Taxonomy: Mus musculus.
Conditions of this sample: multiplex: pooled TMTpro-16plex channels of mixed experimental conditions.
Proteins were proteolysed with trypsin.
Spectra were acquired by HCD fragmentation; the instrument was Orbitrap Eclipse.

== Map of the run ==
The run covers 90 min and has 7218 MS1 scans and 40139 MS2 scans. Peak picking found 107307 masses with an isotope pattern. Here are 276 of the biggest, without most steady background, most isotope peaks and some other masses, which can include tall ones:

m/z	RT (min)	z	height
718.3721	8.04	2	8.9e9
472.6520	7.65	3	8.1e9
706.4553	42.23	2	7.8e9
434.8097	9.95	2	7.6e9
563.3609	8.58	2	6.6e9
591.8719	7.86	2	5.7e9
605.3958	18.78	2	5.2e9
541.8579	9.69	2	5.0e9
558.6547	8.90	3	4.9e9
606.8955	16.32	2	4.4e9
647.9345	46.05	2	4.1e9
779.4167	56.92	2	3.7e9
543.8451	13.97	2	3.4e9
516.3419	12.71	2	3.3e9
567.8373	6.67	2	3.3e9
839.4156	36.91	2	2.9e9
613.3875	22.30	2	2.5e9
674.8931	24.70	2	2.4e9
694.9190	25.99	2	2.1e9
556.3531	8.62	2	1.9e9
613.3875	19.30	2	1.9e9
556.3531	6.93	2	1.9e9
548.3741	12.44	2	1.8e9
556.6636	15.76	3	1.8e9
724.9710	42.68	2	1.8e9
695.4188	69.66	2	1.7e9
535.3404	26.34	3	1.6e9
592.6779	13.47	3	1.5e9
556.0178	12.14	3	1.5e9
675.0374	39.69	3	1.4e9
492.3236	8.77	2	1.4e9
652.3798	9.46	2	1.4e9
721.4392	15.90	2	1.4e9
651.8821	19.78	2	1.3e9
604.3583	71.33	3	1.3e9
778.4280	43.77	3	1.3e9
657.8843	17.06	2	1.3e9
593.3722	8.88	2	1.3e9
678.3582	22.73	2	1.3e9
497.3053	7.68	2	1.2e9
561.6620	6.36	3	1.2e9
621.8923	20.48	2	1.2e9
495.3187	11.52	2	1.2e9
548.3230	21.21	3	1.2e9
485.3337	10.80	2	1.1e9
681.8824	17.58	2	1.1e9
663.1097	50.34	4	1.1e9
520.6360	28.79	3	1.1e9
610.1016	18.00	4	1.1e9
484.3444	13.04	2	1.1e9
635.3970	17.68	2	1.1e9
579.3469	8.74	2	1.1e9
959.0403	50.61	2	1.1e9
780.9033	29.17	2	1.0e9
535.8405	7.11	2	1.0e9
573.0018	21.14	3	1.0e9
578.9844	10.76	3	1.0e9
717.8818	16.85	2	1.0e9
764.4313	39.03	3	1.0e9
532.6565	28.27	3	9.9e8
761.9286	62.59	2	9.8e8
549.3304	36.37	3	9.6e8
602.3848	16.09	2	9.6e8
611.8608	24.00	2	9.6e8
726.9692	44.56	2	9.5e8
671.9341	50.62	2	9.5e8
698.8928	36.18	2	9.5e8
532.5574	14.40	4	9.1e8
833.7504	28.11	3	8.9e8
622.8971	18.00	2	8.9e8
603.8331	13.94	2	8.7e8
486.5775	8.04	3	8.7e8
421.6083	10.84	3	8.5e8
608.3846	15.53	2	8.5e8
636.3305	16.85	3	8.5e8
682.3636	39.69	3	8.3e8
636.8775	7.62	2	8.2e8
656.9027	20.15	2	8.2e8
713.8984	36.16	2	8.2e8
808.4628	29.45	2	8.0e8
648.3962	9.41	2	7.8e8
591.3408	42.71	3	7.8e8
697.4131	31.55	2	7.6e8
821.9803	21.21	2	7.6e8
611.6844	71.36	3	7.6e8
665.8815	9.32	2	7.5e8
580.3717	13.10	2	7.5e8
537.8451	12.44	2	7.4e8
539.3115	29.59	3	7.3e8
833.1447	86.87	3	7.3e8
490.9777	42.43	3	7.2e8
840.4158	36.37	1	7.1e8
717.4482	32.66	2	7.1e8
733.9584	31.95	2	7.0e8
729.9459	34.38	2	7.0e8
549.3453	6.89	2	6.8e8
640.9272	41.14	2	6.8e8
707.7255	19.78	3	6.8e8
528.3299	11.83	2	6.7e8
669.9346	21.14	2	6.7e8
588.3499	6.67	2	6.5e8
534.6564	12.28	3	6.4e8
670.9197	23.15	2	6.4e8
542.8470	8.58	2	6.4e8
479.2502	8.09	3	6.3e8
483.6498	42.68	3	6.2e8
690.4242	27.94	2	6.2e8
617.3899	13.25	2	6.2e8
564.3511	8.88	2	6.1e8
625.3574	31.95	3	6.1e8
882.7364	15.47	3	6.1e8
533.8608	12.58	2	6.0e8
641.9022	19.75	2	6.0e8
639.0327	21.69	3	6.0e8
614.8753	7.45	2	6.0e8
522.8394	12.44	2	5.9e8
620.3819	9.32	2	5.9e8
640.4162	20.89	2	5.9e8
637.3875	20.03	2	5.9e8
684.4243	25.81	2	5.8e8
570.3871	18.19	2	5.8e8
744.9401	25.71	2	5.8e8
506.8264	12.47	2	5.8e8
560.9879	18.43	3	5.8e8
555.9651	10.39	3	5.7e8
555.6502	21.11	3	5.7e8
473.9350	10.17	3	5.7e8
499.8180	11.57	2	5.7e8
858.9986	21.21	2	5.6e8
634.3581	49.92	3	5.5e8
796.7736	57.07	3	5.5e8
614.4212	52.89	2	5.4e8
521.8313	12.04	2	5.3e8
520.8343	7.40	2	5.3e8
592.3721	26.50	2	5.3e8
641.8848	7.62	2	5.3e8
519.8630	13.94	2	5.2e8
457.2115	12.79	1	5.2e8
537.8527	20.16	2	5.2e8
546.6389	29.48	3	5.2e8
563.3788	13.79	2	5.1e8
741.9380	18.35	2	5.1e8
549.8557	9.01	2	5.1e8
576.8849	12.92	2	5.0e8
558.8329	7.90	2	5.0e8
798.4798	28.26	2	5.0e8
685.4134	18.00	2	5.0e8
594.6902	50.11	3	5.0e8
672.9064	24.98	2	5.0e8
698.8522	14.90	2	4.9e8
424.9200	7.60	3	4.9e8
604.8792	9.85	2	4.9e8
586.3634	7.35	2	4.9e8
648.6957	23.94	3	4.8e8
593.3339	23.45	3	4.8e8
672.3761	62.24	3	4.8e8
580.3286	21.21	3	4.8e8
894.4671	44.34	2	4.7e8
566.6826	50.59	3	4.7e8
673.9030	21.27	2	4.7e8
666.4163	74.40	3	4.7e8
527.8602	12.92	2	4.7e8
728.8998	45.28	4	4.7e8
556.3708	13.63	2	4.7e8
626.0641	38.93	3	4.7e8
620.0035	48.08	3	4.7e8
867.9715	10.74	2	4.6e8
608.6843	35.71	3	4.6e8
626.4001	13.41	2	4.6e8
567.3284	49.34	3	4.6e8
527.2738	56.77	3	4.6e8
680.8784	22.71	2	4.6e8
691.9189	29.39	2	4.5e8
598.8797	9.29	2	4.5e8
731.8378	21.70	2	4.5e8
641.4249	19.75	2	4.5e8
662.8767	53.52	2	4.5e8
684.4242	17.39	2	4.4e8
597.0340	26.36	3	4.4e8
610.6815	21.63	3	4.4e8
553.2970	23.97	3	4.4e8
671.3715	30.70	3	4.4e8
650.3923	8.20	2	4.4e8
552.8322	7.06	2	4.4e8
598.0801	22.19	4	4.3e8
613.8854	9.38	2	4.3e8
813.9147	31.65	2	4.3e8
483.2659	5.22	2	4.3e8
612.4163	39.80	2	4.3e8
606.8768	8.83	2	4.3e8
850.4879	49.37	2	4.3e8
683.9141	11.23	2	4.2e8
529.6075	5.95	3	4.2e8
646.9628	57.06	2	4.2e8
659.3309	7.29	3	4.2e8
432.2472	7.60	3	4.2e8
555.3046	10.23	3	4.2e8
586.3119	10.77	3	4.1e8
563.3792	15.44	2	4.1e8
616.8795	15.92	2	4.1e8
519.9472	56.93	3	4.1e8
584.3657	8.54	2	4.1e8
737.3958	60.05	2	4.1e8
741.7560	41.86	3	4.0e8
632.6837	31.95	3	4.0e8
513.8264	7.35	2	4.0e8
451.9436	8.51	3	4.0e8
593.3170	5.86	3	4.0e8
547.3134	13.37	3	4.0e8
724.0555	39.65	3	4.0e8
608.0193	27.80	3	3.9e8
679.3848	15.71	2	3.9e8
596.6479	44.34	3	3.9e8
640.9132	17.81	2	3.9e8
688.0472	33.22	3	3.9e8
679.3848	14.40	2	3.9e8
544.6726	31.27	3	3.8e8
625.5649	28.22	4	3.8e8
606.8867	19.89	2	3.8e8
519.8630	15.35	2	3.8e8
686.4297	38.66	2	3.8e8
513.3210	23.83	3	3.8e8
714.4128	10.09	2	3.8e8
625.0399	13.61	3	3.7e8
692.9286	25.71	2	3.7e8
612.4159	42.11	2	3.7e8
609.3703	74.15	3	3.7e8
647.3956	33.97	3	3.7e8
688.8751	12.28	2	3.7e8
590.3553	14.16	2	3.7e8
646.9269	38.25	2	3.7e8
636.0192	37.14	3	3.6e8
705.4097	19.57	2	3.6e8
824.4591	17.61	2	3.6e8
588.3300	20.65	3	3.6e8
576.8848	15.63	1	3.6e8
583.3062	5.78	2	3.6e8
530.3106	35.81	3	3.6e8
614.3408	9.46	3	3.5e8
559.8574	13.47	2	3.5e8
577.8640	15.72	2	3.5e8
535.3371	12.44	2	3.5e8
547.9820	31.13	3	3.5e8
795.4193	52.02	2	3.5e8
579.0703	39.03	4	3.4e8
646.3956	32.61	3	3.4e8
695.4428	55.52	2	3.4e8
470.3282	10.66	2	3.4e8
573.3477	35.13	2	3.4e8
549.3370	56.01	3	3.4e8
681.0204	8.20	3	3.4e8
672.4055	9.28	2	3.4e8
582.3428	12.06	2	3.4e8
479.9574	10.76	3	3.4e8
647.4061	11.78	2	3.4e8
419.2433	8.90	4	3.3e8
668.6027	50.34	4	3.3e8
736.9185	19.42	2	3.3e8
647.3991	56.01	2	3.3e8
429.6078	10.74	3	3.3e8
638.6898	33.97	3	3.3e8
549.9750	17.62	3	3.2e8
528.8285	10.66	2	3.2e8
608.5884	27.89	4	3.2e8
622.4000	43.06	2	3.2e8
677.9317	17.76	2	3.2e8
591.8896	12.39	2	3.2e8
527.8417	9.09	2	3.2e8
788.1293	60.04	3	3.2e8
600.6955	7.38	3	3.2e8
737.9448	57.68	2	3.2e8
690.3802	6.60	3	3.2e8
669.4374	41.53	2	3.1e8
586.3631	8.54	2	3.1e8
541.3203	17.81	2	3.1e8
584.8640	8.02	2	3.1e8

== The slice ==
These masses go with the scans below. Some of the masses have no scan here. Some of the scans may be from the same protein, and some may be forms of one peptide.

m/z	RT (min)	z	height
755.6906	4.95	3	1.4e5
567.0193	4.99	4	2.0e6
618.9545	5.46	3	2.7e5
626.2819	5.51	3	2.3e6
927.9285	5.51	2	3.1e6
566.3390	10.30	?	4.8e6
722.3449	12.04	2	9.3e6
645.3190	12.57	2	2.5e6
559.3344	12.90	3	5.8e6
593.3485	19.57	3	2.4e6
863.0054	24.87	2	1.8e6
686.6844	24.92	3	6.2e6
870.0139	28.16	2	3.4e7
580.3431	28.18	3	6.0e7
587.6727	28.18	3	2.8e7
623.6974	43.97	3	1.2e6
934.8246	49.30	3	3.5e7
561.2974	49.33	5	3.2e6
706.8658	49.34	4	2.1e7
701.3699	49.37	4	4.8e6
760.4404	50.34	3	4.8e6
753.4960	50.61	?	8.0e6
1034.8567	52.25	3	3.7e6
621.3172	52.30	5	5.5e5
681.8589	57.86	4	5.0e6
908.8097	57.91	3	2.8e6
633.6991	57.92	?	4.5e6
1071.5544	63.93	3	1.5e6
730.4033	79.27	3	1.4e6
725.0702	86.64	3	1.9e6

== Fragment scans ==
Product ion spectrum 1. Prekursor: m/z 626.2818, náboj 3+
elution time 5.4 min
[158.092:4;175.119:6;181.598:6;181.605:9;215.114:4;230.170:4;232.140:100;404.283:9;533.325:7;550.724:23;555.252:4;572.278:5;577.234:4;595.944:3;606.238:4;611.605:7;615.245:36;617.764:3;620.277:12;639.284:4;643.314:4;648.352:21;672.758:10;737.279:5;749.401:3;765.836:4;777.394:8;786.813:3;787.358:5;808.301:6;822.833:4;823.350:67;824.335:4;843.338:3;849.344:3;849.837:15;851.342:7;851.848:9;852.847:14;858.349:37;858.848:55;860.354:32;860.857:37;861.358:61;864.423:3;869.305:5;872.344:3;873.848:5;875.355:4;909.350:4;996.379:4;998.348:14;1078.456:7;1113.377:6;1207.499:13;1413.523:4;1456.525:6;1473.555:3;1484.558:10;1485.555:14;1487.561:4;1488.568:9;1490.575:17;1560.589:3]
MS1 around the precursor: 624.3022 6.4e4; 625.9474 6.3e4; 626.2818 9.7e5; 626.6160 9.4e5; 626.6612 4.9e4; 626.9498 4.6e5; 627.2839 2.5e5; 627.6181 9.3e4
Matched peaks: no assignments
Suggested sequence: not identified

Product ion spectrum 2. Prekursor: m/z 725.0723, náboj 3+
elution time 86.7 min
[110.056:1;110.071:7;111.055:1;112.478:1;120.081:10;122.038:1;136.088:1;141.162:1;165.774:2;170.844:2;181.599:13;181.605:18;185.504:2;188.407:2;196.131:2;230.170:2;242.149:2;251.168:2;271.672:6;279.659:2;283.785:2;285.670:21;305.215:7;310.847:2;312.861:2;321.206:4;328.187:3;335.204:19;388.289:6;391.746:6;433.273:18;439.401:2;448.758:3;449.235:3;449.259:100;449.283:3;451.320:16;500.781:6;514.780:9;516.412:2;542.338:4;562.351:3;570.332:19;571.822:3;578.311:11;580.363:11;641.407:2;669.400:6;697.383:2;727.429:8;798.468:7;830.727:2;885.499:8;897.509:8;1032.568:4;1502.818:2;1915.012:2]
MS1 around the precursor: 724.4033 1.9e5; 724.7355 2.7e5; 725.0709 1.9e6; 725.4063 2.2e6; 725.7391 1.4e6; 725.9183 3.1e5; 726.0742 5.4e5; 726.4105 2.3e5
Matched peaks:
| m/z | ion |
|---|---|
| 110.071 | immonium H |
| 120.081 | immonium F |
| 285.670 | b2++ |
| 305.215 | tag ion |
| 328.187 | int VLD |
| 335.204 | b3++ |
| 391.746 | b4++ |
| 433.273 | b1 |
| 449.259 | b5++ |
| 451.320 | y1 |
| 514.780 | b6++ |
| 542.338 | a2 |
| 562.351 | y2-H2O |
| 570.332 | b2 |
| 580.363 | y2 |
| 641.407 | a3 |
| 669.400 | b3 |
| 727.429 | y3 |
| 798.468 | y4 |
| 885.499 | y5 |
| 897.509 | b5 |
| 1032.568 | y6 |
Suggested sequence: [TMTpro]-QHVLDMLFSAFEK[TMTpro] (prob. 0.99)
Source protein: General transcription factor IIF subunit 2 (Gtf2f2, Q8R0A0)

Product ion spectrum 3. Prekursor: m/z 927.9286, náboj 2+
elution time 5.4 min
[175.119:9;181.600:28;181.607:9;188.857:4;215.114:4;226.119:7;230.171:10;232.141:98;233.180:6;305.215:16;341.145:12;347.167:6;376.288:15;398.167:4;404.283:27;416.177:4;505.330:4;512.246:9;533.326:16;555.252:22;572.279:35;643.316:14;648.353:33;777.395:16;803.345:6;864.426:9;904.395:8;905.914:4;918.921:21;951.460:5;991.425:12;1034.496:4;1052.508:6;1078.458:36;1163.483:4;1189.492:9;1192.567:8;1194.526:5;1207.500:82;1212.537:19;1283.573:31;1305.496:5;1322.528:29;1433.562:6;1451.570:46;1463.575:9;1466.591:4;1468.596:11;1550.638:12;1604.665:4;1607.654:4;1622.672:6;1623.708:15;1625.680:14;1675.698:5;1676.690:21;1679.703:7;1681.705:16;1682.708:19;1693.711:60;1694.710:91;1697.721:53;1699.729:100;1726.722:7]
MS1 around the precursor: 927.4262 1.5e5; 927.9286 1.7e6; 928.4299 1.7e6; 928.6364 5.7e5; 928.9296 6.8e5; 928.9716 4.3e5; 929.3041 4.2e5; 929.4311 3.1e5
Matched peaks:
| m/z | ion |
|---|---|
| 175.119 | y1 |
| 215.114 | y2-NH3 |
| 226.119 | int PQ |
| 232.141 | y2 |
| 305.215 | tag ion |
| 341.145 | int PQD |
| 347.167 | y3 |
| 376.288 | a1 |
| 398.167 | int PQDG |
| 404.283 | b1 |
| 505.330 | a2 |
| 533.326 | b2 |
| 555.252 | y5-NH3 |
| 572.279 | y5 |
| 643.316 | y6 |
| 648.353 | b3 |
| 777.395 | b4 |
| 803.345 | y7 |
| 864.426 | b5 |
| 904.395 | y8 |
| 918.921 | prec-H2O++ |
| 951.460 | b6 |
| 991.425 | y9 |
| 1034.496 | b7-H2O |
| 1052.508 | b7 |
| 1078.458 | y10 |
| 1189.492 | y11-H2O |
| 1194.526 | b8-H2O |
| 1207.500 | y11 |
| 1212.537 | b8 |
| 1283.573 | b9 |
| 1305.496 | y12-NH3 |
| 1322.528 | y12 |
| 1433.562 | y13-H2O |
| 1451.570 | y13 |
| 1623.708 | b12 |
Suggested sequence: [TMTpro]-VEDESSTC[Carbamidomethyl]APQDGR (prob. 0.99)
Source protein: WASH complex subunit 2 (Washc2, Q6PGL7)

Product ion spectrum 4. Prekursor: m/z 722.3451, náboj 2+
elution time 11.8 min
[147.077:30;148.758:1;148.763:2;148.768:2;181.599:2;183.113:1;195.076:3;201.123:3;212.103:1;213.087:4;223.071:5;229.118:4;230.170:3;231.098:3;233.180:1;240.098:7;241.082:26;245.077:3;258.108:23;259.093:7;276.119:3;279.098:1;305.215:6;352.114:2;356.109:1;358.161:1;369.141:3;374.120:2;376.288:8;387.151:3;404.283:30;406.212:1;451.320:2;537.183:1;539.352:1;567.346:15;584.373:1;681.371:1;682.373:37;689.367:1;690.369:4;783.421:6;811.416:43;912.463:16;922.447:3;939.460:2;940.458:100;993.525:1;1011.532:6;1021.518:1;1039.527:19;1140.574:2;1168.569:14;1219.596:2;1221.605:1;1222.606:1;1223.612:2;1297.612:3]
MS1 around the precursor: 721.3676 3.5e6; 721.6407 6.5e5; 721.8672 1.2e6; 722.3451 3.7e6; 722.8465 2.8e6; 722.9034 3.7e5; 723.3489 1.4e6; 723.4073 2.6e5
Matched peaks:
| m/z | ion |
|---|---|
| 147.077 | y1 |
| 201.123 | int EV-CO |
| 229.118 | int EV |
| 245.077 | int DE |
| 258.108 | y2-H2O |
| 259.093 | y2-NH3 |
| 276.119 | y2 |
| 279.098 | int YD |
| 305.215 | tag ion |
| 356.109 | int DEE-H2O |
| 358.161 | int EEV |
| 374.120 | int DEE |
| 376.288 | a1 |
| 387.151 | y3-H2O |
| 404.283 | b1 |
| 537.183 | int YDEE |
| 539.352 | a2 |
| 567.346 | b2 |
| 682.373 | b3 |
| 783.421 | a4 |
| 811.416 | b4 |
| 912.463 | a5 |
| 922.447 | b5-H2O |
| 940.458 | b5 |
| 1011.532 | a6 |
| 1021.518 | b6-H2O |
| 1039.527 | b6 |
| 1140.574 | a7 |
| 1168.569 | b7 |
| 1297.612 | b8 |
Suggested sequence: [TMTpro]-VYDEEVEEQ (prob. 0.99)
Source protein: WASH complex subunit 2 (Washc2, Q6PGL7)

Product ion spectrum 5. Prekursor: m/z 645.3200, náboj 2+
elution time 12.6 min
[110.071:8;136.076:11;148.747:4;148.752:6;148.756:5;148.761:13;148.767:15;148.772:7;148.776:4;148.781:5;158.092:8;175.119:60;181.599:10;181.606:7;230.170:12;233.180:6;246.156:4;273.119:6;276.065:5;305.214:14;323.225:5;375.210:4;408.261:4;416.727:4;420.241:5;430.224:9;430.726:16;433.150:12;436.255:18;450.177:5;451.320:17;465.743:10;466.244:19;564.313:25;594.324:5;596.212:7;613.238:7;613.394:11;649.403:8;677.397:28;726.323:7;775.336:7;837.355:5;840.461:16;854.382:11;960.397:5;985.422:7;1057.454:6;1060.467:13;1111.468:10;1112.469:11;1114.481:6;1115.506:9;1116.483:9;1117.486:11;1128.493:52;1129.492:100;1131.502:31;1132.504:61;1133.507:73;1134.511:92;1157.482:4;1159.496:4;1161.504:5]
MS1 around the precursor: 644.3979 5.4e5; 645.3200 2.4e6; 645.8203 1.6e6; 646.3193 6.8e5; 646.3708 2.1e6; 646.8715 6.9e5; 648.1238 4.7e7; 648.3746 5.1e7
Matched peaks:
| m/z | ion |
|---|---|
| 136.076 | immonium Y |
| 158.092 | y1-NH3 |
| 175.119 | y1 |
| 273.119 | y2-NH3 |
| 305.214 | tag ion |
| 408.261 | a1 |
| 433.150 | y3-NH3 |
| 436.255 | b1 |
| 450.177 | y3 |
| 564.313 | b2 |
| 596.212 | y4-NH3 |
| 613.238 | y4 |
| 649.403 | a3 |
| 677.397 | b3 |
| 726.323 | y5 |
| 837.355 | y6-NH3 |
| 840.461 | b4 |
| 854.382 | y6 |
Suggested sequence: [TMTpro]-MQLYC[Carbamidomethyl]DR (prob. 0.99)
Source protein: DNA replication licensing factor MCM5 (Mcm5, P49718)

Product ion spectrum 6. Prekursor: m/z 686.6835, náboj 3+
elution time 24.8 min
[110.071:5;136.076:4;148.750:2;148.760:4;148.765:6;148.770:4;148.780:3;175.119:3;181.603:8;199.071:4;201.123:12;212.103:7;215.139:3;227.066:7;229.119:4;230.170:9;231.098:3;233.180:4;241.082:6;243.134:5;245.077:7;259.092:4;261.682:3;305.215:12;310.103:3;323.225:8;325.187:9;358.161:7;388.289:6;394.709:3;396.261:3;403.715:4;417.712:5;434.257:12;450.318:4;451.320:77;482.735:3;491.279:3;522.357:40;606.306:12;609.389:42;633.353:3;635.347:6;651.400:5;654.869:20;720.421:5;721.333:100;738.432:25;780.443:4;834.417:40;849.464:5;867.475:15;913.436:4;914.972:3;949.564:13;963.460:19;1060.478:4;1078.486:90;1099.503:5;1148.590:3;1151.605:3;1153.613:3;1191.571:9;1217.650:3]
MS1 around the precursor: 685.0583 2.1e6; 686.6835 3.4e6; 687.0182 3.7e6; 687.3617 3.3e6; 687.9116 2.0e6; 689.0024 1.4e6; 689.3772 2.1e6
Matched peaks:
| m/z | ion |
|---|---|
| 201.123 | int DI-CO |
| 215.139 | int IE-CO |
| 227.066 | int ED-H2O |
| 229.119 | int DI |
| 231.098 | int EE-CO |
| 241.082 | int EE-H2O |
| 243.134 | int IE |
| 245.077 | int ED |
| 259.092 | int EE |
| 261.682 | y2++ |
| 305.215 | tag ion |
| 358.161 | int DIE |
| 434.257 | b1 |
| 451.320 | y1 |
| 491.279 | b2 |
| 522.357 | y2 |
| 606.306 | b3 |
| 609.389 | y3 |
| 720.421 | y4-H2O |
| 721.333 | b4 |
| 738.432 | y4 |
| 834.417 | b5 |
| 849.464 | y5-H2O |
| 867.475 | y5 |
| 963.460 | b6 |
| 1060.478 | b7-H2O |
| 1078.486 | b7 |
| 1191.571 | b8 |
Suggested sequence: [TMTpro]-EGDDIEDIEESAK[TMTpro] (prob. 0.99)
Source protein: WASH complex subunit 2 (Washc2, Q6PGL7)

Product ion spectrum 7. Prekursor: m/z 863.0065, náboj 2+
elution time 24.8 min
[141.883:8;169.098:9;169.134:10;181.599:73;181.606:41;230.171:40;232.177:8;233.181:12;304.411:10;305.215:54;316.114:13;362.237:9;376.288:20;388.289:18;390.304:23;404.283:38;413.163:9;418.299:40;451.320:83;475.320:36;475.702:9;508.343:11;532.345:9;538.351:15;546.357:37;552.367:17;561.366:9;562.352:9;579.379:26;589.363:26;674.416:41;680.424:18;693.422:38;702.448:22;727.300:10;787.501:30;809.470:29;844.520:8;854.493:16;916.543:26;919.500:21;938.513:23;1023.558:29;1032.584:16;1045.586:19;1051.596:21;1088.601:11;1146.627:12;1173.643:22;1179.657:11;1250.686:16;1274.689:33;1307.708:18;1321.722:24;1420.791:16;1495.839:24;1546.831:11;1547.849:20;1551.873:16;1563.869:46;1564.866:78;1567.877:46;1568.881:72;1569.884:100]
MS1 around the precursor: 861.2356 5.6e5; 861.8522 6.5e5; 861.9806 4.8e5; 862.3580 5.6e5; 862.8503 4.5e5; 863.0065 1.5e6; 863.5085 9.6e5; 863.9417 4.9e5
Matched peaks:
| m/z | ion |
|---|---|
| 305.215 | tag ion |
| 390.304 | a1 |
| 418.299 | b1 |
| 451.320 | y1 |
| 546.357 | b2 |
| 552.367 | y2 |
| 674.416 | b3 |
| 680.424 | y3 |
| 787.501 | b4 |
| 809.470 | y4 |
| 854.493 | prec-NH3++ |
| 916.543 | b5 |
| 938.513 | y5 |
| 1045.586 | b6 |
| 1051.596 | y6 |
| 1173.643 | b7 |
| 1179.657 | y7 |
| 1274.689 | b8 |
| 1307.708 | y8 |
Suggested sequence: [TMTpro]-LQQLEEQTK[TMTpro] (prob. 0.99)
Source protein: Bridging integrator 3 (Bin3, Q9JI08)

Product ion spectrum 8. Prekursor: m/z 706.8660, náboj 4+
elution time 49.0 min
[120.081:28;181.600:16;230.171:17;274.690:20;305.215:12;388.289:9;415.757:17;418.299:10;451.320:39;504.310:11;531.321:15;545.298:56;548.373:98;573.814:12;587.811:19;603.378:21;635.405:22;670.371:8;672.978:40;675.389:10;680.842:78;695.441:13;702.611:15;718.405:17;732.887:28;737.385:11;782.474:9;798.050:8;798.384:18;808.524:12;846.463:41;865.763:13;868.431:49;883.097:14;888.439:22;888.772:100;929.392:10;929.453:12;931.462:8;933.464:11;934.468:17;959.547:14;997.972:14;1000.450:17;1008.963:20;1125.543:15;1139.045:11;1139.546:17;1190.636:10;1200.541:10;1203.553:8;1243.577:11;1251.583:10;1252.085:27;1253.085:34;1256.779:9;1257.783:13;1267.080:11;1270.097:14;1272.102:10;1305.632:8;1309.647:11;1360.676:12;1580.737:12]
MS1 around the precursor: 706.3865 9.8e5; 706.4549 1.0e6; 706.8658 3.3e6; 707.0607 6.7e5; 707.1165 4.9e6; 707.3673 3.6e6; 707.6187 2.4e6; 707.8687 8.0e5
Matched peaks:
| m/z | ion |
|---|---|
| 120.081 | immonium F |
| 274.690 | y2++ |
| 305.215 | tag ion |
| 451.320 | y1 |
| 531.321 | b2-NH3 |
| 545.298 | y7++ |
| 548.373 | y2 |
| 587.811 | b8++ |
| 680.842 | b10++ |
| 695.441 | y3 |
| 702.611 | prec-NH3++++ |
| 732.887 | y10++ |
| 737.385 | b11++ |
| 808.524 | y4 |
| 868.431 | b13++ |
| 931.462 | b15-H2O++ |
| 1000.450 | b16-NH3++ |
| 1008.963 | b16++ |
| 1139.045 | b18++ |
| 1139.546 | b18++ iso1 |
| 1360.676 | b10 |
Suggested sequence: [TMTpro]-SRPQTGNEADLFDSGDIFPK[TMTpro], carrying a sodium ion in place of a proton (+21.982 Da) at an undetermined site (prob. 0.40)
Source protein: WASH complex subunit 2 (Washc2, Q6PGL7), if the peptide is right

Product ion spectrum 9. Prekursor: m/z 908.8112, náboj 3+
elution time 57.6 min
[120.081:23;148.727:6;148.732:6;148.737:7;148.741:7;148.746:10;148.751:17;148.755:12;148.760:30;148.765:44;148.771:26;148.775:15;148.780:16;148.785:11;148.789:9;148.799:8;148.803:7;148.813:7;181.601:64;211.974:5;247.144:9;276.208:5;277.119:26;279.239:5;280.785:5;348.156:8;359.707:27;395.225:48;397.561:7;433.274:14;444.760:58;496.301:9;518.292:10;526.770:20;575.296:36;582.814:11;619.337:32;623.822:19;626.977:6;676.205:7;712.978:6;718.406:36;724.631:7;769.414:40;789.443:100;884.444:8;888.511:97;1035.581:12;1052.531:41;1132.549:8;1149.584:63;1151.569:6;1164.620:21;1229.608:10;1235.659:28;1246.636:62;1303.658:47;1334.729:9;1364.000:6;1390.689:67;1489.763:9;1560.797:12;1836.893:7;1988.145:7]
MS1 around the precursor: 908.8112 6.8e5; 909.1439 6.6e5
Matched peaks:
| m/z | ion |
|---|---|
| 120.081 | immonium F |
| 247.144 | int VF |
| 277.119 | int FE |
| 348.156 | int FEA |
| 433.274 | b1 |
| 496.301 | y4 |
| 526.770 | y9++ |
| 575.296 | y10++ |
| 619.337 | b3 |
| 623.822 | y11++ |
| 718.406 | b4 |
| 769.414 | y6 |
| 789.443 | b5 |
| 884.444 | y7 |
| 888.511 | b6 |
| 1035.581 | b7 |
| 1052.531 | y9 |
| 1132.549 | y10-NH3 |
| 1149.584 | y10 |
| 1164.620 | b8 |
| 1229.608 | y11-NH3 |
| 1235.659 | b9 |
| 1246.636 | y11 |
| 1303.658 | y12 |
| 1334.729 | b10 |
| 1390.689 | y13 |
| 1489.763 | y14 |
| 1560.797 | y15 |
| 1836.893 | y17 |
Suggested sequence: [TMTpro]-QADVAVFEAVSGPPPADLC[Carbamidomethyl]HALR (prob. 0.99)
Source protein: Elongation factor 1-beta (Eef1b, O70251)

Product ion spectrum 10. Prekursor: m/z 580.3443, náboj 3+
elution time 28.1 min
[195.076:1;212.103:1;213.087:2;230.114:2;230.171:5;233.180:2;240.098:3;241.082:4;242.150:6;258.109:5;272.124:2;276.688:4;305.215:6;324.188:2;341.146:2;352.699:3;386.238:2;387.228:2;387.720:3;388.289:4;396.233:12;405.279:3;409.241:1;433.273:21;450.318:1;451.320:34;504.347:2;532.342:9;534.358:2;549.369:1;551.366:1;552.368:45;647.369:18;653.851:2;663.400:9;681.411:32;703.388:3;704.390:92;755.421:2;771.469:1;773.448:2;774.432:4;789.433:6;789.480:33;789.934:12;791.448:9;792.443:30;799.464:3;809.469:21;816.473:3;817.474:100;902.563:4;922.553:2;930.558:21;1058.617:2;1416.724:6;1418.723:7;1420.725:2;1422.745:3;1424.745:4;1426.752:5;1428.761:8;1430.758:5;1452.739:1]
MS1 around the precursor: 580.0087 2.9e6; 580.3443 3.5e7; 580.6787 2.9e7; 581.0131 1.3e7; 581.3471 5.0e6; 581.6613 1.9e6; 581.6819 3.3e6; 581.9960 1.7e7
Matched peaks:
| m/z | ion |
|---|---|
| 230.114 | int QE-CO |
| 240.098 | int QE-H2O |
| 242.150 | int IQ |
| 258.109 | int QE |
| 272.124 | int VDG |
| 276.688 | y2++ |
| 305.215 | tag ion |
| 396.233 | y4-H2O++ |
| 405.279 | a1 |
| 433.273 | b1 |
| 451.320 | y1 |
| 504.347 | a2 |
| 532.342 | b2 |
| 534.358 | y2-H2O |
| 552.368 | y2 |
| 647.369 | b3 |
| 663.400 | y3-H2O |
| 681.411 | y3 |
| 704.390 | b4 |
| 789.480 | a5 |
| 792.443 | y4-NH3 |
| 799.464 | b5-H2O |
| 809.469 | y4 |
| 817.474 | b5 |
| 902.563 | a6 |
| 922.553 | y5 |
| 930.558 | b6 |
| 1058.617 | b7 |
Suggested sequence: [TMTpro]-QVDGLIQETK[TMTpro] (prob. 0.99)
Source protein: WASH complex subunit 2 (Washc2, Q6PGL7)

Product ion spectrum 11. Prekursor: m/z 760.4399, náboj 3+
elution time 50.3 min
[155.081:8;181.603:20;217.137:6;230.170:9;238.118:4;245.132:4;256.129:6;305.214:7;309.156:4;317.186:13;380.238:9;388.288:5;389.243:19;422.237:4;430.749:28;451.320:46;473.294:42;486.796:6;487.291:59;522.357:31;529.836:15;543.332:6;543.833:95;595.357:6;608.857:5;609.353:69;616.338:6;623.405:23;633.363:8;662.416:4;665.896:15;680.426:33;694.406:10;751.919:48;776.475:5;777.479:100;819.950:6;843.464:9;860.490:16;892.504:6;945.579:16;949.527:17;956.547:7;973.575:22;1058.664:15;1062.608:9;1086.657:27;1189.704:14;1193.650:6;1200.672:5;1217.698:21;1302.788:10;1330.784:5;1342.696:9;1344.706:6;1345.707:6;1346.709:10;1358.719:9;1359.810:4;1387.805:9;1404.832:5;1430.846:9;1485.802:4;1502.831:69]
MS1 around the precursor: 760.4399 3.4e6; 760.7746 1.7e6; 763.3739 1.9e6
Matched peaks:
| m/z | ion |
|---|---|
| 155.081 | int PG |
| 217.137 | int LM-CO |
| 238.118 | int PGT-H2O |
| 245.132 | int LM |
| 256.129 | int PGT |
| 305.214 | tag ion |
| 317.186 | b3++ |
| 380.238 | y5-H2O++ |
| 389.243 | y5++ |
| 422.237 | b5-NH3++ |
| 430.749 | b5++ |
| 451.320 | y1 |
| 487.291 | b6++ |
| 522.357 | y2 |
| 543.833 | b7++ |
| 609.353 | b8++ |
| 616.338 | b3-NH3 |
| 623.405 | y3 |
| 633.363 | b3 |
| 662.416 | y4-H2O |
| 665.896 | b9++ |
| 680.426 | y4 |
| 694.406 | b10++ |
| 751.919 | b11++ |
| 777.479 | y5 |
| 819.950 | b13-H2O++ |
| 843.464 | b5-NH3 |
| 860.490 | b5 |
| 892.504 | y6 |
| 945.579 | a6 |
| 949.527 | y7 |
| 956.547 | b6-NH3 |
| 973.575 | b6 |
| 1058.664 | a7 |
| 1062.608 | y8 |
| 1086.657 | b7 |
| 1189.704 | a8 |
| 1193.650 | y9 |
| 1200.672 | b8-NH3 |
| 1217.698 | b8 |
| 1302.788 | a9 |
| 1330.784 | b9 |
| 1359.810 | a10 |
| 1387.805 | b10 |
| 1485.802 | b11-NH3 |
| 1502.831 | b11 |
Suggested sequence: [TMTpro]-RGDINLLMLGDPGTAK[TMTpro] (prob. 0.99)
Source protein: DNA replication licensing factor MCM5 (Mcm5, P49718)

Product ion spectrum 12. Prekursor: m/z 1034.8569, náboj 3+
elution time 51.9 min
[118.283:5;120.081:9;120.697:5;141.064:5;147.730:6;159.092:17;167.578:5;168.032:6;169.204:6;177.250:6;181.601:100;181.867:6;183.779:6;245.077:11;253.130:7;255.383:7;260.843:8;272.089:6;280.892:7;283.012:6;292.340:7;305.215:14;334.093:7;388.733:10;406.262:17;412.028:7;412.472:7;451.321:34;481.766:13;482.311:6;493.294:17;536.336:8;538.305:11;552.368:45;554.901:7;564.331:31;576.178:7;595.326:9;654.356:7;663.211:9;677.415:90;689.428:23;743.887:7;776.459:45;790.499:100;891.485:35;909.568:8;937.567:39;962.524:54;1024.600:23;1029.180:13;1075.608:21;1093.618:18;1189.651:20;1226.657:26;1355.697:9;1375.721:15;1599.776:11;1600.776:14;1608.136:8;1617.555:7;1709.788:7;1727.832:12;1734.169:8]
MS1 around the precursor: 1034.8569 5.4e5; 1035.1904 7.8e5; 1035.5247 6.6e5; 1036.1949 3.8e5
Matched peaks:
| m/z | ion |
|---|---|
| 120.081 | immonium F |
| 159.092 | immonium W |
| 245.077 | int DE |
| 305.215 | tag ion |
| 388.733 | y4++ |
| 406.262 | b1 |
| 451.321 | y1 |
| 481.766 | y6++ |
| 493.294 | b2 |
| 536.336 | a3 |
| 538.305 | y7++ |
| 552.368 | y2 |
| 564.331 | b3 |
| 595.326 | y8++ |
| 677.415 | b4 |
| 689.428 | y3 |
| 743.887 | y10-NH3++ |
| 776.459 | y4 |
| 790.499 | b5 |
| 891.485 | y5 |
| 909.568 | a6 |
| 937.567 | b6 |
| 962.524 | y6 |
| 1024.600 | b7 |
| 1029.180 | prec-NH3+++ |
| 1075.608 | y7 |
| 1093.618 | b8-H2O |
| 1189.651 | y8 |
| 1226.657 | b9 |
| 1355.697 | b10 |
| 1375.721 | y9 |
| 1599.776 | b12 |
| 1600.776 | b12 iso1 |
| 1727.832 | b13 |
Suggested sequence: [TMTpro]-TSALLFSSDEEDQWNIADSHTK[TMTpro] (prob. 0.99)
Source protein: WASH complex subunit 2 (Washc2, Q6PGL7)

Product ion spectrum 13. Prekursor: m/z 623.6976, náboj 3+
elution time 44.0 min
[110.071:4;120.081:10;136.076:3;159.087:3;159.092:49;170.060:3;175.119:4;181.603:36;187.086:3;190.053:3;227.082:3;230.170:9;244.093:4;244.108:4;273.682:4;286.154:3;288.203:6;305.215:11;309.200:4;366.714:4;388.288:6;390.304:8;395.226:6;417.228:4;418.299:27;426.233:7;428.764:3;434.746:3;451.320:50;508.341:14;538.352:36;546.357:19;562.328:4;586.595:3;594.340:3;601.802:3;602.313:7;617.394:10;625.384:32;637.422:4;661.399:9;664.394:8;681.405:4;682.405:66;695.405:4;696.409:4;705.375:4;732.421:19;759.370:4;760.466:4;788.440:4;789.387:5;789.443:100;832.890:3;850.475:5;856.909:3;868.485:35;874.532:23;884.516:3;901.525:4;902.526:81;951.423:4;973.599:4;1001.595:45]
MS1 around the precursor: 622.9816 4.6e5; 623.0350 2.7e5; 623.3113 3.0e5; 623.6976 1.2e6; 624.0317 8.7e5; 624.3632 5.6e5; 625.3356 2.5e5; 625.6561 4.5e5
Matched peaks:
| m/z | ion |
|---|---|
| 159.092 | immonium W |
| 244.093 | int ADG |
| 244.108 | int WG |
| 286.154 | int VW |
| 305.215 | tag ion |
| 390.304 | a1 |
| 418.299 | b1 |
| 426.233 | y5-NH3++ |
| 434.746 | y5++ |
| 451.320 | y1 |
| 538.352 | y2 |
| 546.357 | b2 |
| 617.394 | b3 |
| 625.384 | y3 |
| 664.394 | y4-H2O |
| 682.405 | y4 |
| 732.421 | b4 |
| 789.443 | b5 |
| 850.475 | y5-H2O |
| 868.485 | y5 |
| 874.532 | a6 |
| 884.516 | b6-H2O |
| 902.526 | b6 |
| 973.599 | a7 |
| 1001.595 | b7 |
Suggested sequence: [TMTpro]-IQADGLVWGSSK[TMTpro] (prob. 0.99)
Source protein: Elongation factor 1-beta (Eef1b, O70251)

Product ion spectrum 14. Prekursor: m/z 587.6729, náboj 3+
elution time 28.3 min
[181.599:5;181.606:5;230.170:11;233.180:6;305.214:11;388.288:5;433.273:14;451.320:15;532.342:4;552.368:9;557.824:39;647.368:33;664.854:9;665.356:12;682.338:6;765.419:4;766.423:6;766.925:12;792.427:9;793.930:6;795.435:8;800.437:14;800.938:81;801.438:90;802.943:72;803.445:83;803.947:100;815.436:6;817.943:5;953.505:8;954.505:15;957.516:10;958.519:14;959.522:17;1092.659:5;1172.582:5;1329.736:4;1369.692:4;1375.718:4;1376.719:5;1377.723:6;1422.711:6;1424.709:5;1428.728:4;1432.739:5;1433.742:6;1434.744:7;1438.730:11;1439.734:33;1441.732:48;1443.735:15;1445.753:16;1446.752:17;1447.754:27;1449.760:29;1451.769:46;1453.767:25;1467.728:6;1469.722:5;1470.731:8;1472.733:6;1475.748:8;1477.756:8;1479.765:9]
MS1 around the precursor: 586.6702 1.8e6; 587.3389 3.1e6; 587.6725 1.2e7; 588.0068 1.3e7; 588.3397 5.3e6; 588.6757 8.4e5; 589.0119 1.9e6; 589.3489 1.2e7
Matched peaks:
| m/z | ion |
|---|---|
| 305.214 | tag ion |
| 433.273 | b1 |
| 451.320 | y1 |
| 532.342 | b2 |
| 552.368 | y2 |
| 557.824 | y7++ |
| 647.368 | b3 |
Suggested sequence: [TMTpro]-QVDGLIQETK[TMTpro] with a sodium ion in place of a proton (+21.982 Da); the site is not settled (prob. 0.25)
Source protein: WASH complex subunit 2 (Washc2, Q6PGL7), if the peptide is right

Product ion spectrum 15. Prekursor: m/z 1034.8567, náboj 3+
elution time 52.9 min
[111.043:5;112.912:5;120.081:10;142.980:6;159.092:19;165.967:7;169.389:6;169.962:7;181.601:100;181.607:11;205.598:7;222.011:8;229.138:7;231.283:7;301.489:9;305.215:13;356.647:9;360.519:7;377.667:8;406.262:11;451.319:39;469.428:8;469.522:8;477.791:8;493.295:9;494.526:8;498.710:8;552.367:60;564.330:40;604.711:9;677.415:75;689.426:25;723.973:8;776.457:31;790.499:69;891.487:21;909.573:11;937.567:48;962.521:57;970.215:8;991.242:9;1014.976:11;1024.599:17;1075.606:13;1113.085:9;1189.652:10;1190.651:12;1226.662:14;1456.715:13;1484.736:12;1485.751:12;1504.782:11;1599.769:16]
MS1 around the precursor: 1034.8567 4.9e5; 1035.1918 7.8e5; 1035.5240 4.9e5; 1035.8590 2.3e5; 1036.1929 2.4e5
The same precursor as scan 12. Shared peaks include that scan's y1, y2, y3, y4, y5, y6, y7 and y8.
Matched peaks:
| m/z | ion |
|---|---|
| 120.081 | immonium F |
| 159.092 | immonium W |
| 305.215 | tag ion |
| 406.262 | b1 |
| 451.319 | y1 |
| 493.295 | b2 |
| 552.367 | y2 |
| 564.330 | b3 |
| 677.415 | b4 |
| 689.426 | y3 |
| 776.457 | y4 |
| 790.499 | b5 |
| 891.487 | y5 |
| 909.573 | a6 |
| 937.567 | b6 |
| 962.521 | y6 |
| 1024.599 | b7 |
| 1075.606 | y7 |
| 1189.652 | y8 |
| 1190.651 | y8 iso1 |
| 1226.662 | b9 |
| 1484.736 | b11 |
| 1485.751 | b11 iso1 |
| 1599.769 | b12 |
Suggested sequence: [TMTpro]-TSALLFSSDEEDQWNIADSHTK[TMTpro] (prob. 0.99)
Source protein: WASH complex subunit 2 (Washc2, Q6PGL7)

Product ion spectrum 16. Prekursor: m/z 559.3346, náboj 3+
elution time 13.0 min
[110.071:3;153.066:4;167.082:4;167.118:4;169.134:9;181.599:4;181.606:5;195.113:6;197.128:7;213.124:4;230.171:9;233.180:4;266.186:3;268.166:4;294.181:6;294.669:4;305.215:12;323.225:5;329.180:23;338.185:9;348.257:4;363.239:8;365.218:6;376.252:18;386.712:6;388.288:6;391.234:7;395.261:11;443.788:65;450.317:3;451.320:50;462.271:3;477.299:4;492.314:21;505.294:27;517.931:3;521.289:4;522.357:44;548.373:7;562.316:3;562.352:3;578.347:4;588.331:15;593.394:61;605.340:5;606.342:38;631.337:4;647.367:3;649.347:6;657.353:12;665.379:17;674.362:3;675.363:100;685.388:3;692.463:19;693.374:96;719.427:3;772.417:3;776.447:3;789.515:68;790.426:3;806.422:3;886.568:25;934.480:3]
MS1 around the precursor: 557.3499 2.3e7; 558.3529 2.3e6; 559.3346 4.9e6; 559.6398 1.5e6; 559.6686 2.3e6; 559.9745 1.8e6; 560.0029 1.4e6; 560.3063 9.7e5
Matched peaks:
| m/z | ion |
|---|---|
| 167.118 | int PP-CO |
| 169.134 | int PV-CO |
| 195.113 | int PP |
| 197.128 | int PV |
| 268.166 | int PVA |
| 294.181 | int PPV |
| 305.215 | tag ion |
| 348.257 | a1 |
| 365.218 | int PPVA |
| 376.252 | b1 |
| 391.234 | int PPPV |
| 395.261 | y5++ |
| 443.788 | y6++ |
| 451.320 | y1 |
| 462.271 | int PPPVA |
| 477.299 | a2 |
| 492.314 | y7++ |
| 505.294 | b2 |
| 522.357 | y2 |
| 578.347 | a3 |
| 588.331 | b3-H2O |
| 593.394 | y3 |
| 606.342 | b3 |
| 665.379 | a4 |
| 675.363 | b4-H2O |
| 692.463 | y4 |
| 693.374 | b4 |
| 772.417 | b5-H2O |
| 789.515 | y5 |
| 790.426 | b5 |
| 886.568 | y6 |
Suggested sequence: [TMTpro]-AETSPPPVAAK[TMTpro] (prob. 0.99)
Source protein: Cordon-bleu protein-like 1 (Cobll1, Q3UMF0)

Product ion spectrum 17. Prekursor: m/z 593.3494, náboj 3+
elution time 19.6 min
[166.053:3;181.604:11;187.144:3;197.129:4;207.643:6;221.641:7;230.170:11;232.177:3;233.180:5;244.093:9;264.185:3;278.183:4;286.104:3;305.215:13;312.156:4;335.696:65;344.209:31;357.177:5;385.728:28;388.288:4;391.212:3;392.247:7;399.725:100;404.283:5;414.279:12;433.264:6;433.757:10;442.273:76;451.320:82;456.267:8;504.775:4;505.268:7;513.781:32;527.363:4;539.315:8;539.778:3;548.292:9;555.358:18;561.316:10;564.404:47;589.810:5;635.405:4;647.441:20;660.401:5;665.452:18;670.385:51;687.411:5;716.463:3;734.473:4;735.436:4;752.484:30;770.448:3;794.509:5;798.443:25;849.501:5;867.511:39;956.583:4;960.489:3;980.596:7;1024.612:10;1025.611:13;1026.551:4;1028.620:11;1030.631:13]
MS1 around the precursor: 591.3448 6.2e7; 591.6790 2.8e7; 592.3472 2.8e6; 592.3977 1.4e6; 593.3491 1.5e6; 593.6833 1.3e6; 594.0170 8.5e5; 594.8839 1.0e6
Matched peaks:
| m/z | ion |
|---|---|
| 221.641 | b1++ |
| 244.093 | int DQ |
| 278.183 | b2++ |
| 305.215 | tag ion |
| 335.696 | b3++ |
| 357.177 | int IDQ |
| 391.212 | b4-NH3++ |
| 399.725 | b4++ |
| 414.279 | a1 |
| 442.273 | b1 |
| 451.320 | y1 |
| 456.267 | b5++ |
| 504.775 | b6-H2O++ |
| 505.268 | b6-NH3++ |
| 513.781 | b6++ |
| 527.363 | a2 |
| 548.292 | b7-H2O++ |
| 555.358 | b2 |
| 564.404 | y2 |
| 647.441 | y3-H2O |
| 665.452 | y3 |
| 670.385 | b3 |
| 734.473 | y4-H2O |
| 752.484 | y4 |
| 770.448 | a4 |
| 798.443 | b4 |
| 849.501 | y5-H2O |
| 867.511 | y5 |
| 980.596 | y6 |
| 1026.551 | b6 |
Suggested sequence: [TMTpro]-HIDQIDSTLK[TMTpro] (prob. 0.99)
Source protein: Vascular cell adhesion protein 1 (Vcam1, P29533)

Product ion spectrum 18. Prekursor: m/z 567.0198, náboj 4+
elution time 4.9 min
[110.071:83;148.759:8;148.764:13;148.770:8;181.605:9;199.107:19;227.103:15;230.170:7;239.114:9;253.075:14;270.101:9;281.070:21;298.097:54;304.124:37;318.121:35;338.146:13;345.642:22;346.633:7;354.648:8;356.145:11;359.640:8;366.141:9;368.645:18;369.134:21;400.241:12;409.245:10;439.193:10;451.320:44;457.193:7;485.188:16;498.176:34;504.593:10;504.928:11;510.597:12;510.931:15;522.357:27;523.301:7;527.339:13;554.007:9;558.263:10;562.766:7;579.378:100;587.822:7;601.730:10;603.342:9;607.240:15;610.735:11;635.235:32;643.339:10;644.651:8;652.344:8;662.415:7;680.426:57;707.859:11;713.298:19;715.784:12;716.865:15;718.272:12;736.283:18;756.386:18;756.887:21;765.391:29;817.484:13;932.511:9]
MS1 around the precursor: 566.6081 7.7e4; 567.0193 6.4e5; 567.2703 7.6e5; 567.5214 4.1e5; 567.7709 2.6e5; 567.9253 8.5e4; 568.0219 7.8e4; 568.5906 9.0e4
Matched peaks:
| m/z | ion |
|---|---|
| 110.071 | immonium H |
| 199.107 | int TP |
| 227.103 | int PE |
| 239.114 | int HT |
| 270.101 | a2 |
| 298.097 | b2 |
| 318.121 | b5++ |
| 338.146 | int HAE |
| 356.145 | int PEE |
| 359.640 | b6-H2O++ |
| 368.645 | b6++ |
| 369.134 | b3 |
| 400.241 | y5-H2O++ |
| 409.245 | y5++ |
| 439.193 | int AEHT |
| 451.320 | y1 |
| 457.193 | int TPEE |
| 485.188 | int PEEE |
| 498.176 | b4 |
| 510.597 | y11+++ |
| 510.931 | y11+++ iso1 |
| 522.357 | y2 |
| 523.301 | y7++ |
| 562.766 | prec-NH3++++ |
| 579.378 | y3 |
| 587.822 | y8++ |
| 601.730 | b10-H2O++ |
| 607.240 | a5 |
| 610.735 | b10++ |
| 635.235 | b5 |
| 643.339 | y9-H2O++ |
| 652.344 | y9++ |
| 662.415 | y4-H2O |
| 680.426 | y4 |
| 707.859 | y10-H2O++ |
| 713.298 | int PEEEID |
| 715.784 | b12-H2O++ |
| 716.865 | y10++ |
| 718.272 | b6-H2O |
| 736.283 | b6 |
| 756.386 | y11-H2O++ |
| 756.887 | y11-H2O++ iso1 |
| 765.391 | y11++ |
| 817.484 | y5 |
| 932.511 | y6 |
Suggested sequence: C[Carbamidomethyl]HAEHTPEEEIDHTGAK[TMTpro] (prob. 0.99)
Source protein: Heat shock 70 kDa protein 4L (Hspa4l, P48722)

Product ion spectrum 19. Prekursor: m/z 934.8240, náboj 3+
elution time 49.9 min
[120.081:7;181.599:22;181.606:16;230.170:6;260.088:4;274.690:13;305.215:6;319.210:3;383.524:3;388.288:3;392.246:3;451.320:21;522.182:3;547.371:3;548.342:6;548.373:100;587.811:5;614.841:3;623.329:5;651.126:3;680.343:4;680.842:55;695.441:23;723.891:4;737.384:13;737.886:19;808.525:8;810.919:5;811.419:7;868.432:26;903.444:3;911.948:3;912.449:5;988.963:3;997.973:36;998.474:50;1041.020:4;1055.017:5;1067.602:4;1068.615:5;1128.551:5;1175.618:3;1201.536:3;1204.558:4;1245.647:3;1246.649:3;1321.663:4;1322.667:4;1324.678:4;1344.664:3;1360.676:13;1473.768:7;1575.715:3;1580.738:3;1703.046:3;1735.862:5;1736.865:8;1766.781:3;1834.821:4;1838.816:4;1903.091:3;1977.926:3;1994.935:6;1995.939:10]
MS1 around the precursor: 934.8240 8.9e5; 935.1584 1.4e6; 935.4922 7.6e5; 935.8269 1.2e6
Matched peaks:
| m/z | ion |
|---|---|
| 120.081 | immonium F |
| 260.088 | int DSG |
| 274.690 | y2++ |
| 305.215 | tag ion |
| 392.246 | b1 |
| 451.320 | y1 |
| 548.342 | b2 |
| 548.373 | y2 |
| 587.811 | b8++ |
| 623.329 | b9++ |
| 680.842 | b10++ |
| 695.441 | y3 |
| 737.384 | b11++ |
| 737.886 | b11++ iso1 |
| 808.525 | y4 |
| 810.919 | b12++ |
| 811.419 | b12++ iso1 |
| 868.432 | b13++ |
| 911.948 | b14++ |
| 912.449 | b14++ iso1 |
| 988.963 | b16-H2O++ |
| 997.973 | b16++ |
| 998.474 | b16++ iso1 |
| 1067.602 | y7 |
| 1068.615 | y7 iso1 |
| 1245.647 | b9 |
| 1246.649 | b9 iso1 |
| 1360.676 | b10 |
| 1473.768 | b11 |
| 1735.862 | b13 |
| 1736.865 | b13 iso1 |
| 1977.926 | b16-NH3 |
| 1994.935 | b16 |
| 1995.939 | b16 iso1 |
Suggested sequence: [TMTpro]-SRPQTGNEADLFDSGDIFPK[TMTpro] (prob. 0.99)
Source protein: WASH complex subunit 2 (Washc2, Q6PGL7)

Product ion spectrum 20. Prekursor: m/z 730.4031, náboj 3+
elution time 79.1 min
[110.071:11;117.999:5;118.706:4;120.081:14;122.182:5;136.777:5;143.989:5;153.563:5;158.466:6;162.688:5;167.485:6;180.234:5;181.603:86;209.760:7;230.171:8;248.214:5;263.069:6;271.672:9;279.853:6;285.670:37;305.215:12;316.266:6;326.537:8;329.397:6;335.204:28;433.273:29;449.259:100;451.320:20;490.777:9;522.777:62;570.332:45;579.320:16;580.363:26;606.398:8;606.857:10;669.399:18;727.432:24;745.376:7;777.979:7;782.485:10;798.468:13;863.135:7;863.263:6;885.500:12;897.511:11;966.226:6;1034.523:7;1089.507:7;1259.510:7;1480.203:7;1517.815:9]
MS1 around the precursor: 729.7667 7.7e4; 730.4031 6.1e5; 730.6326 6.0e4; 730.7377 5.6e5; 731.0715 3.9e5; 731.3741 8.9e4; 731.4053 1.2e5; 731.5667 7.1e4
Against scan 2, this peptide measures about 15.99 Da heavier. Shared peaks include that scan's b3++, b5, b5++, y1, y2, y3, y4 and y5. Moved by the same mass, divided by the ion's charge: that scan's b6++ to 522.777.
Matched peaks:
| m/z | ion |
|---|---|
| 110.071 | immonium H |
| 120.081 | immonium F |
| 263.069 | int DM[Oxidation] |
| 285.670 | b2++ |
| 305.215 | tag ion |
| 335.204 | b3++ |
| 433.273 | b1 |
| 449.259 | b5++ |
| 451.320 | y1 |
| 522.777 | b6++ |
| 570.332 | b2 |
| 579.320 | b7++ |
| 580.363 | y2 |
| 669.399 | b3 |
| 727.432 | y3 |
| 782.485 | b4 |
| 798.468 | y4 |
| 885.500 | y5 |
| 897.511 | b5 |
Suggested sequence: [TMTpro]-QHVLDM[Oxidation]LFSAFEK[TMTpro] (prob. 0.99)
Source protein: General transcription factor IIF subunit 2 (Gtf2f2, Q8R0A0)

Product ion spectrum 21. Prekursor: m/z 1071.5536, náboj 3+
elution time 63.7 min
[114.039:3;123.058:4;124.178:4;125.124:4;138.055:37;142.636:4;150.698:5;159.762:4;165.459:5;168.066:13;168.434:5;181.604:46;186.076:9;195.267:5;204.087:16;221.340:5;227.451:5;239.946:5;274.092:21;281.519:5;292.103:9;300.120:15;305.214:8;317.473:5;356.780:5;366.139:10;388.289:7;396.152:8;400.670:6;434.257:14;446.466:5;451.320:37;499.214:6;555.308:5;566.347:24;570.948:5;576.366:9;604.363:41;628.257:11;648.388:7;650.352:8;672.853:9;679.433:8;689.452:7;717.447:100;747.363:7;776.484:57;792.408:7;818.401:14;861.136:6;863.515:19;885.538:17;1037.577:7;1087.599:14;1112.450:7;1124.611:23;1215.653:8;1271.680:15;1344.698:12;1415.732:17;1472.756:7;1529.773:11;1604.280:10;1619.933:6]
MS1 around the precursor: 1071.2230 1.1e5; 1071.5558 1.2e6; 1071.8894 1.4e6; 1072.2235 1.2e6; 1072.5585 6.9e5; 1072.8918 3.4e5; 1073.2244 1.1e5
Matched peaks:
| m/z | ion |
|---|---|
| 300.120 | int PSD |
| 305.214 | tag ion |
| 434.257 | b1 |
| 451.320 | y1 |
| 499.214 | int PASDQ |
| 566.347 | y2 |
| 576.366 | a3 |
| 604.363 | b3 |
| 628.257 | int PASDQE |
| 679.433 | y3 |
| 689.452 | a4 |
| 717.447 | b4 |
| 776.484 | y4 |
| 863.515 | y5 |
| 885.538 | b6 |
| 1037.577 | y7 |
| 1087.599 | b8 |
| 1124.611 | y8 |
| 1215.653 | b9 |
| 1271.680 | y9 |
| 1344.698 | b10 |
| 1415.732 | b11 |
| 1472.756 | b12 |
| 1529.773 | b13 |
Suggested sequence: [TMTpro]-EGLLPASDQEAGGPSDIFSSSSPLDK[TMTpro] (prob. 0.99)
Source protein: WASH complex subunit 2 (Washc2, Q6PGL7)

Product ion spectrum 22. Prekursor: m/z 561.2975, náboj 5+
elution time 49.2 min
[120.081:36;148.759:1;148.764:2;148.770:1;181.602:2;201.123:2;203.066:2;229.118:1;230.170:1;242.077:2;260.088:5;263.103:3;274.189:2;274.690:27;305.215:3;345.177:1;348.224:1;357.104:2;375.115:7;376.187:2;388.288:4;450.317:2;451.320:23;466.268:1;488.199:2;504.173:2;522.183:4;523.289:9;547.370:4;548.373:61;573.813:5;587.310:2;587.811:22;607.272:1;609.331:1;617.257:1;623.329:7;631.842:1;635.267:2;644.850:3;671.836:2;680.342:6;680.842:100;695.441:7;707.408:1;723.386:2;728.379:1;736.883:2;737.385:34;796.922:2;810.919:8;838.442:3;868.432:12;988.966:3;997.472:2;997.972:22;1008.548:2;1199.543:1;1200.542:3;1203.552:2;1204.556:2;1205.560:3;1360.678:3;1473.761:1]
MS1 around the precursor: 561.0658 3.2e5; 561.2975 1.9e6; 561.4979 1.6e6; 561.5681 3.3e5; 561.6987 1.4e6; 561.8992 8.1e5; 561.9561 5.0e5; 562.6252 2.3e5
Same neutral mass as scan 19, at another charge. Shared peaks include scan 19's b11++, b12++, b13++, b16++, y1, y2, y2++ and y3.
Matched peaks:
| m/z | ion |
|---|---|
| 120.081 | immonium F |
| 201.123 | int DL-CO |
| 203.066 | int DS |
| 229.118 | int DL |
| 242.077 | int DSG-H2O |
| 260.088 | int DSG |
| 263.103 | int FD |
| 274.690 | y2++ |
| 305.215 | tag ion |
| 348.224 | y3++ |
| 375.115 | int DSGD |
| 376.187 | int DLF |
| 451.320 | y1 |
| 466.268 | b6++ |
| 523.289 | b7++ |
| 548.373 | y2 |
| 587.811 | b8++ |
| 623.329 | b9++ |
| 671.836 | b10-H2O++ |
| 680.842 | b10++ |
| 695.441 | y3 |
| 728.379 | b11-H2O++ |
| 737.385 | b11++ |
| 810.919 | b12++ |
| 868.432 | b13++ |
| 988.966 | b16-H2O++ |
| 997.972 | b16++ |
| 1360.678 | b10 |
| 1473.761 | b11 |
Suggested sequence: [TMTpro]-SRPQTGNEADLFDSGDIFPK[TMTpro] (prob. 0.99)
Source protein: WASH complex subunit 2 (Washc2, Q6PGL7)

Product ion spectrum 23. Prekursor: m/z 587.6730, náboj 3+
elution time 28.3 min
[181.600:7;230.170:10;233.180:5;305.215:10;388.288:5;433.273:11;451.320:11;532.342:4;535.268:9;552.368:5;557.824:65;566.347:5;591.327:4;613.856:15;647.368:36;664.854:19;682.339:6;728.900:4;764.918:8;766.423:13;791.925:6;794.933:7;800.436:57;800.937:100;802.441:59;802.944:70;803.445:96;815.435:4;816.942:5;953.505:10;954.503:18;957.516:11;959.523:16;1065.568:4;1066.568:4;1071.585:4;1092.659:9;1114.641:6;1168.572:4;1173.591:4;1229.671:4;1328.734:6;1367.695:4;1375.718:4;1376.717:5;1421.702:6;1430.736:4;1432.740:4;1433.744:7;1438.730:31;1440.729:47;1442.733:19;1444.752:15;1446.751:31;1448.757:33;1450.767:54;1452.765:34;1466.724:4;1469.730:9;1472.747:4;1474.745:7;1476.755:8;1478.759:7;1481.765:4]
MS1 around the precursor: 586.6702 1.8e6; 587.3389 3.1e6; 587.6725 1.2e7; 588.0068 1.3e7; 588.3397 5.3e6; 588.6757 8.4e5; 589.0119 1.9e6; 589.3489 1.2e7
Compared with scan 10, this peptide measures about 21.99 Da heavier. Shared peaks include scan 10's b1, b2, b3, y1 and y2.
Matched peaks:
| m/z | ion |
|---|---|
| 305.215 | tag ion |
| 433.273 | b1 |
| 451.320 | y1 |
| 532.342 | b2 |
| 552.368 | y2 |
| 557.824 | y7++ |
| 647.368 | b3 |
| 1114.641 | y7 |
| 1229.671 | y8 |
| 1328.734 | y9 |
Suggested sequence: [TMTpro]-QVDGLIQETK[TMTpro], carrying a sodium ion in place of a proton (+21.982 Da) at an undetermined site (prob. 0.90)
Source protein: WASH complex subunit 2 (Washc2, Q6PGL7)

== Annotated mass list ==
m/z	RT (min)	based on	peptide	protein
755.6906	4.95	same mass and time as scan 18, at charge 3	C[Carbamidomethyl]HAEHTPEEEIDHTGAK[TMTpro]	Hspa4l
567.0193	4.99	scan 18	C[Carbamidomethyl]HAEHTPEEEIDHTGAK[TMTpro]	Hspa4l
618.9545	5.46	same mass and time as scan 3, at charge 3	[TMTpro]-VEDESSTC[Carbamidomethyl]APQDGR	Washc2
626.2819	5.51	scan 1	no label	-
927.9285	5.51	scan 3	[TMTpro]-VEDESSTC[Carbamidomethyl]APQDGR	Washc2
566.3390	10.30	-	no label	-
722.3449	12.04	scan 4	[TMTpro]-VYDEEVEEQ	Washc2
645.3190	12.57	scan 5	[TMTpro]-MQLYC[Carbamidomethyl]DR	Mcm5
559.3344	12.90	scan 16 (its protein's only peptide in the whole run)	[TMTpro]-AETSPPPVAAK[TMTpro]	Cobll1 (rests on one peptide)
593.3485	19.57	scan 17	[TMTpro]-HIDQIDSTLK[TMTpro]	Vcam1
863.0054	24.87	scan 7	[TMTpro]-LQQLEEQTK[TMTpro]	Bin3
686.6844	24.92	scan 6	[TMTpro]-EGDDIEDIEESAK[TMTpro]	Washc2
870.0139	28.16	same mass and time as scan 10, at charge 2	[TMTpro]-QVDGLIQETK[TMTpro]	Washc2
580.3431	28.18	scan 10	[TMTpro]-QVDGLIQETK[TMTpro]	Washc2
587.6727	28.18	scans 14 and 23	[TMTpro]-QVDGLIQETK[TMTpro], carrying a sodium ion in place of a proton (+21.982 Da) at an undetermined site	Washc2
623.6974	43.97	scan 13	[TMTpro]-IQADGLVWGSSK[TMTpro]	Eef1b
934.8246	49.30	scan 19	[TMTpro]-SRPQTGNEADLFDSGDIFPK[TMTpro]	Washc2
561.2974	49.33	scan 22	[TMTpro]-SRPQTGNEADLFDSGDIFPK[TMTpro]	Washc2
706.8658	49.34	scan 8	[TMTpro]-SRPQTGNEADLFDSGDIFPK[TMTpro] with a sodium ion in place of a proton (+21.982 Da) (unlocalised) (only a guess)	Washc2, if the peptide is right
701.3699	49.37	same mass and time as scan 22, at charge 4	[TMTpro]-SRPQTGNEADLFDSGDIFPK[TMTpro]	Washc2
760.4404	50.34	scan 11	[TMTpro]-RGDINLLMLGDPGTAK[TMTpro]	Mcm5
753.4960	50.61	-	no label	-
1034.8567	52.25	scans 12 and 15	[TMTpro]-TSALLFSSDEEDQWNIADSHTK[TMTpro]	Washc2
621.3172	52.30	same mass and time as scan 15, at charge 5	[TMTpro]-TSALLFSSDEEDQWNIADSHTK[TMTpro]	Washc2
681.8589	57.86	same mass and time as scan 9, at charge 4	[TMTpro]-QADVAVFEAVSGPPPADLC[Carbamidomethyl]HALR	Eef1b
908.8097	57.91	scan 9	[TMTpro]-QADVAVFEAVSGPPPADLC[Carbamidomethyl]HALR	Eef1b
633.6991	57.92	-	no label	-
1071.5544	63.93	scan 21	[TMTpro]-EGLLPASDQEAGGPSDIFSSSSPLDK[TMTpro]	Washc2
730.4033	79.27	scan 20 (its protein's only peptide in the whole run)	[TMTpro]-QHVLDM[Oxidation]LFSAFEK[TMTpro]	Gtf2f2 (rests on one peptide)
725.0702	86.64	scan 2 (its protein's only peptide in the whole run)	[TMTpro]-QHVLDMLFSAFEK[TMTpro]	Gtf2f2 (rests on one peptide)

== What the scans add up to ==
- Scans 3, 4, 6, 10, 12, 15, 19, 21, 22 and 23: 7 peptides of WASH complex subunit 2 (Washc2, Q6PGL7). These scans cover residues 63-72, 98-106, 266-278, 607-628, 762-787, 807-820 and 1114-1133 of its 1334 residues. Scans 8 and 14 may belong here too.
- Scans 5 and 11: 2 peptides of DNA replication licensing factor MCM5 (Mcm5, P49718). These scans cover residues 245-251 and 372-387 of its 734 residues.
- Scans 9 and 13: 2 peptides of Elongation factor 1-beta (Eef1b, O70251). These scans cover residues 32-54 and 165-176 of its 225 residues.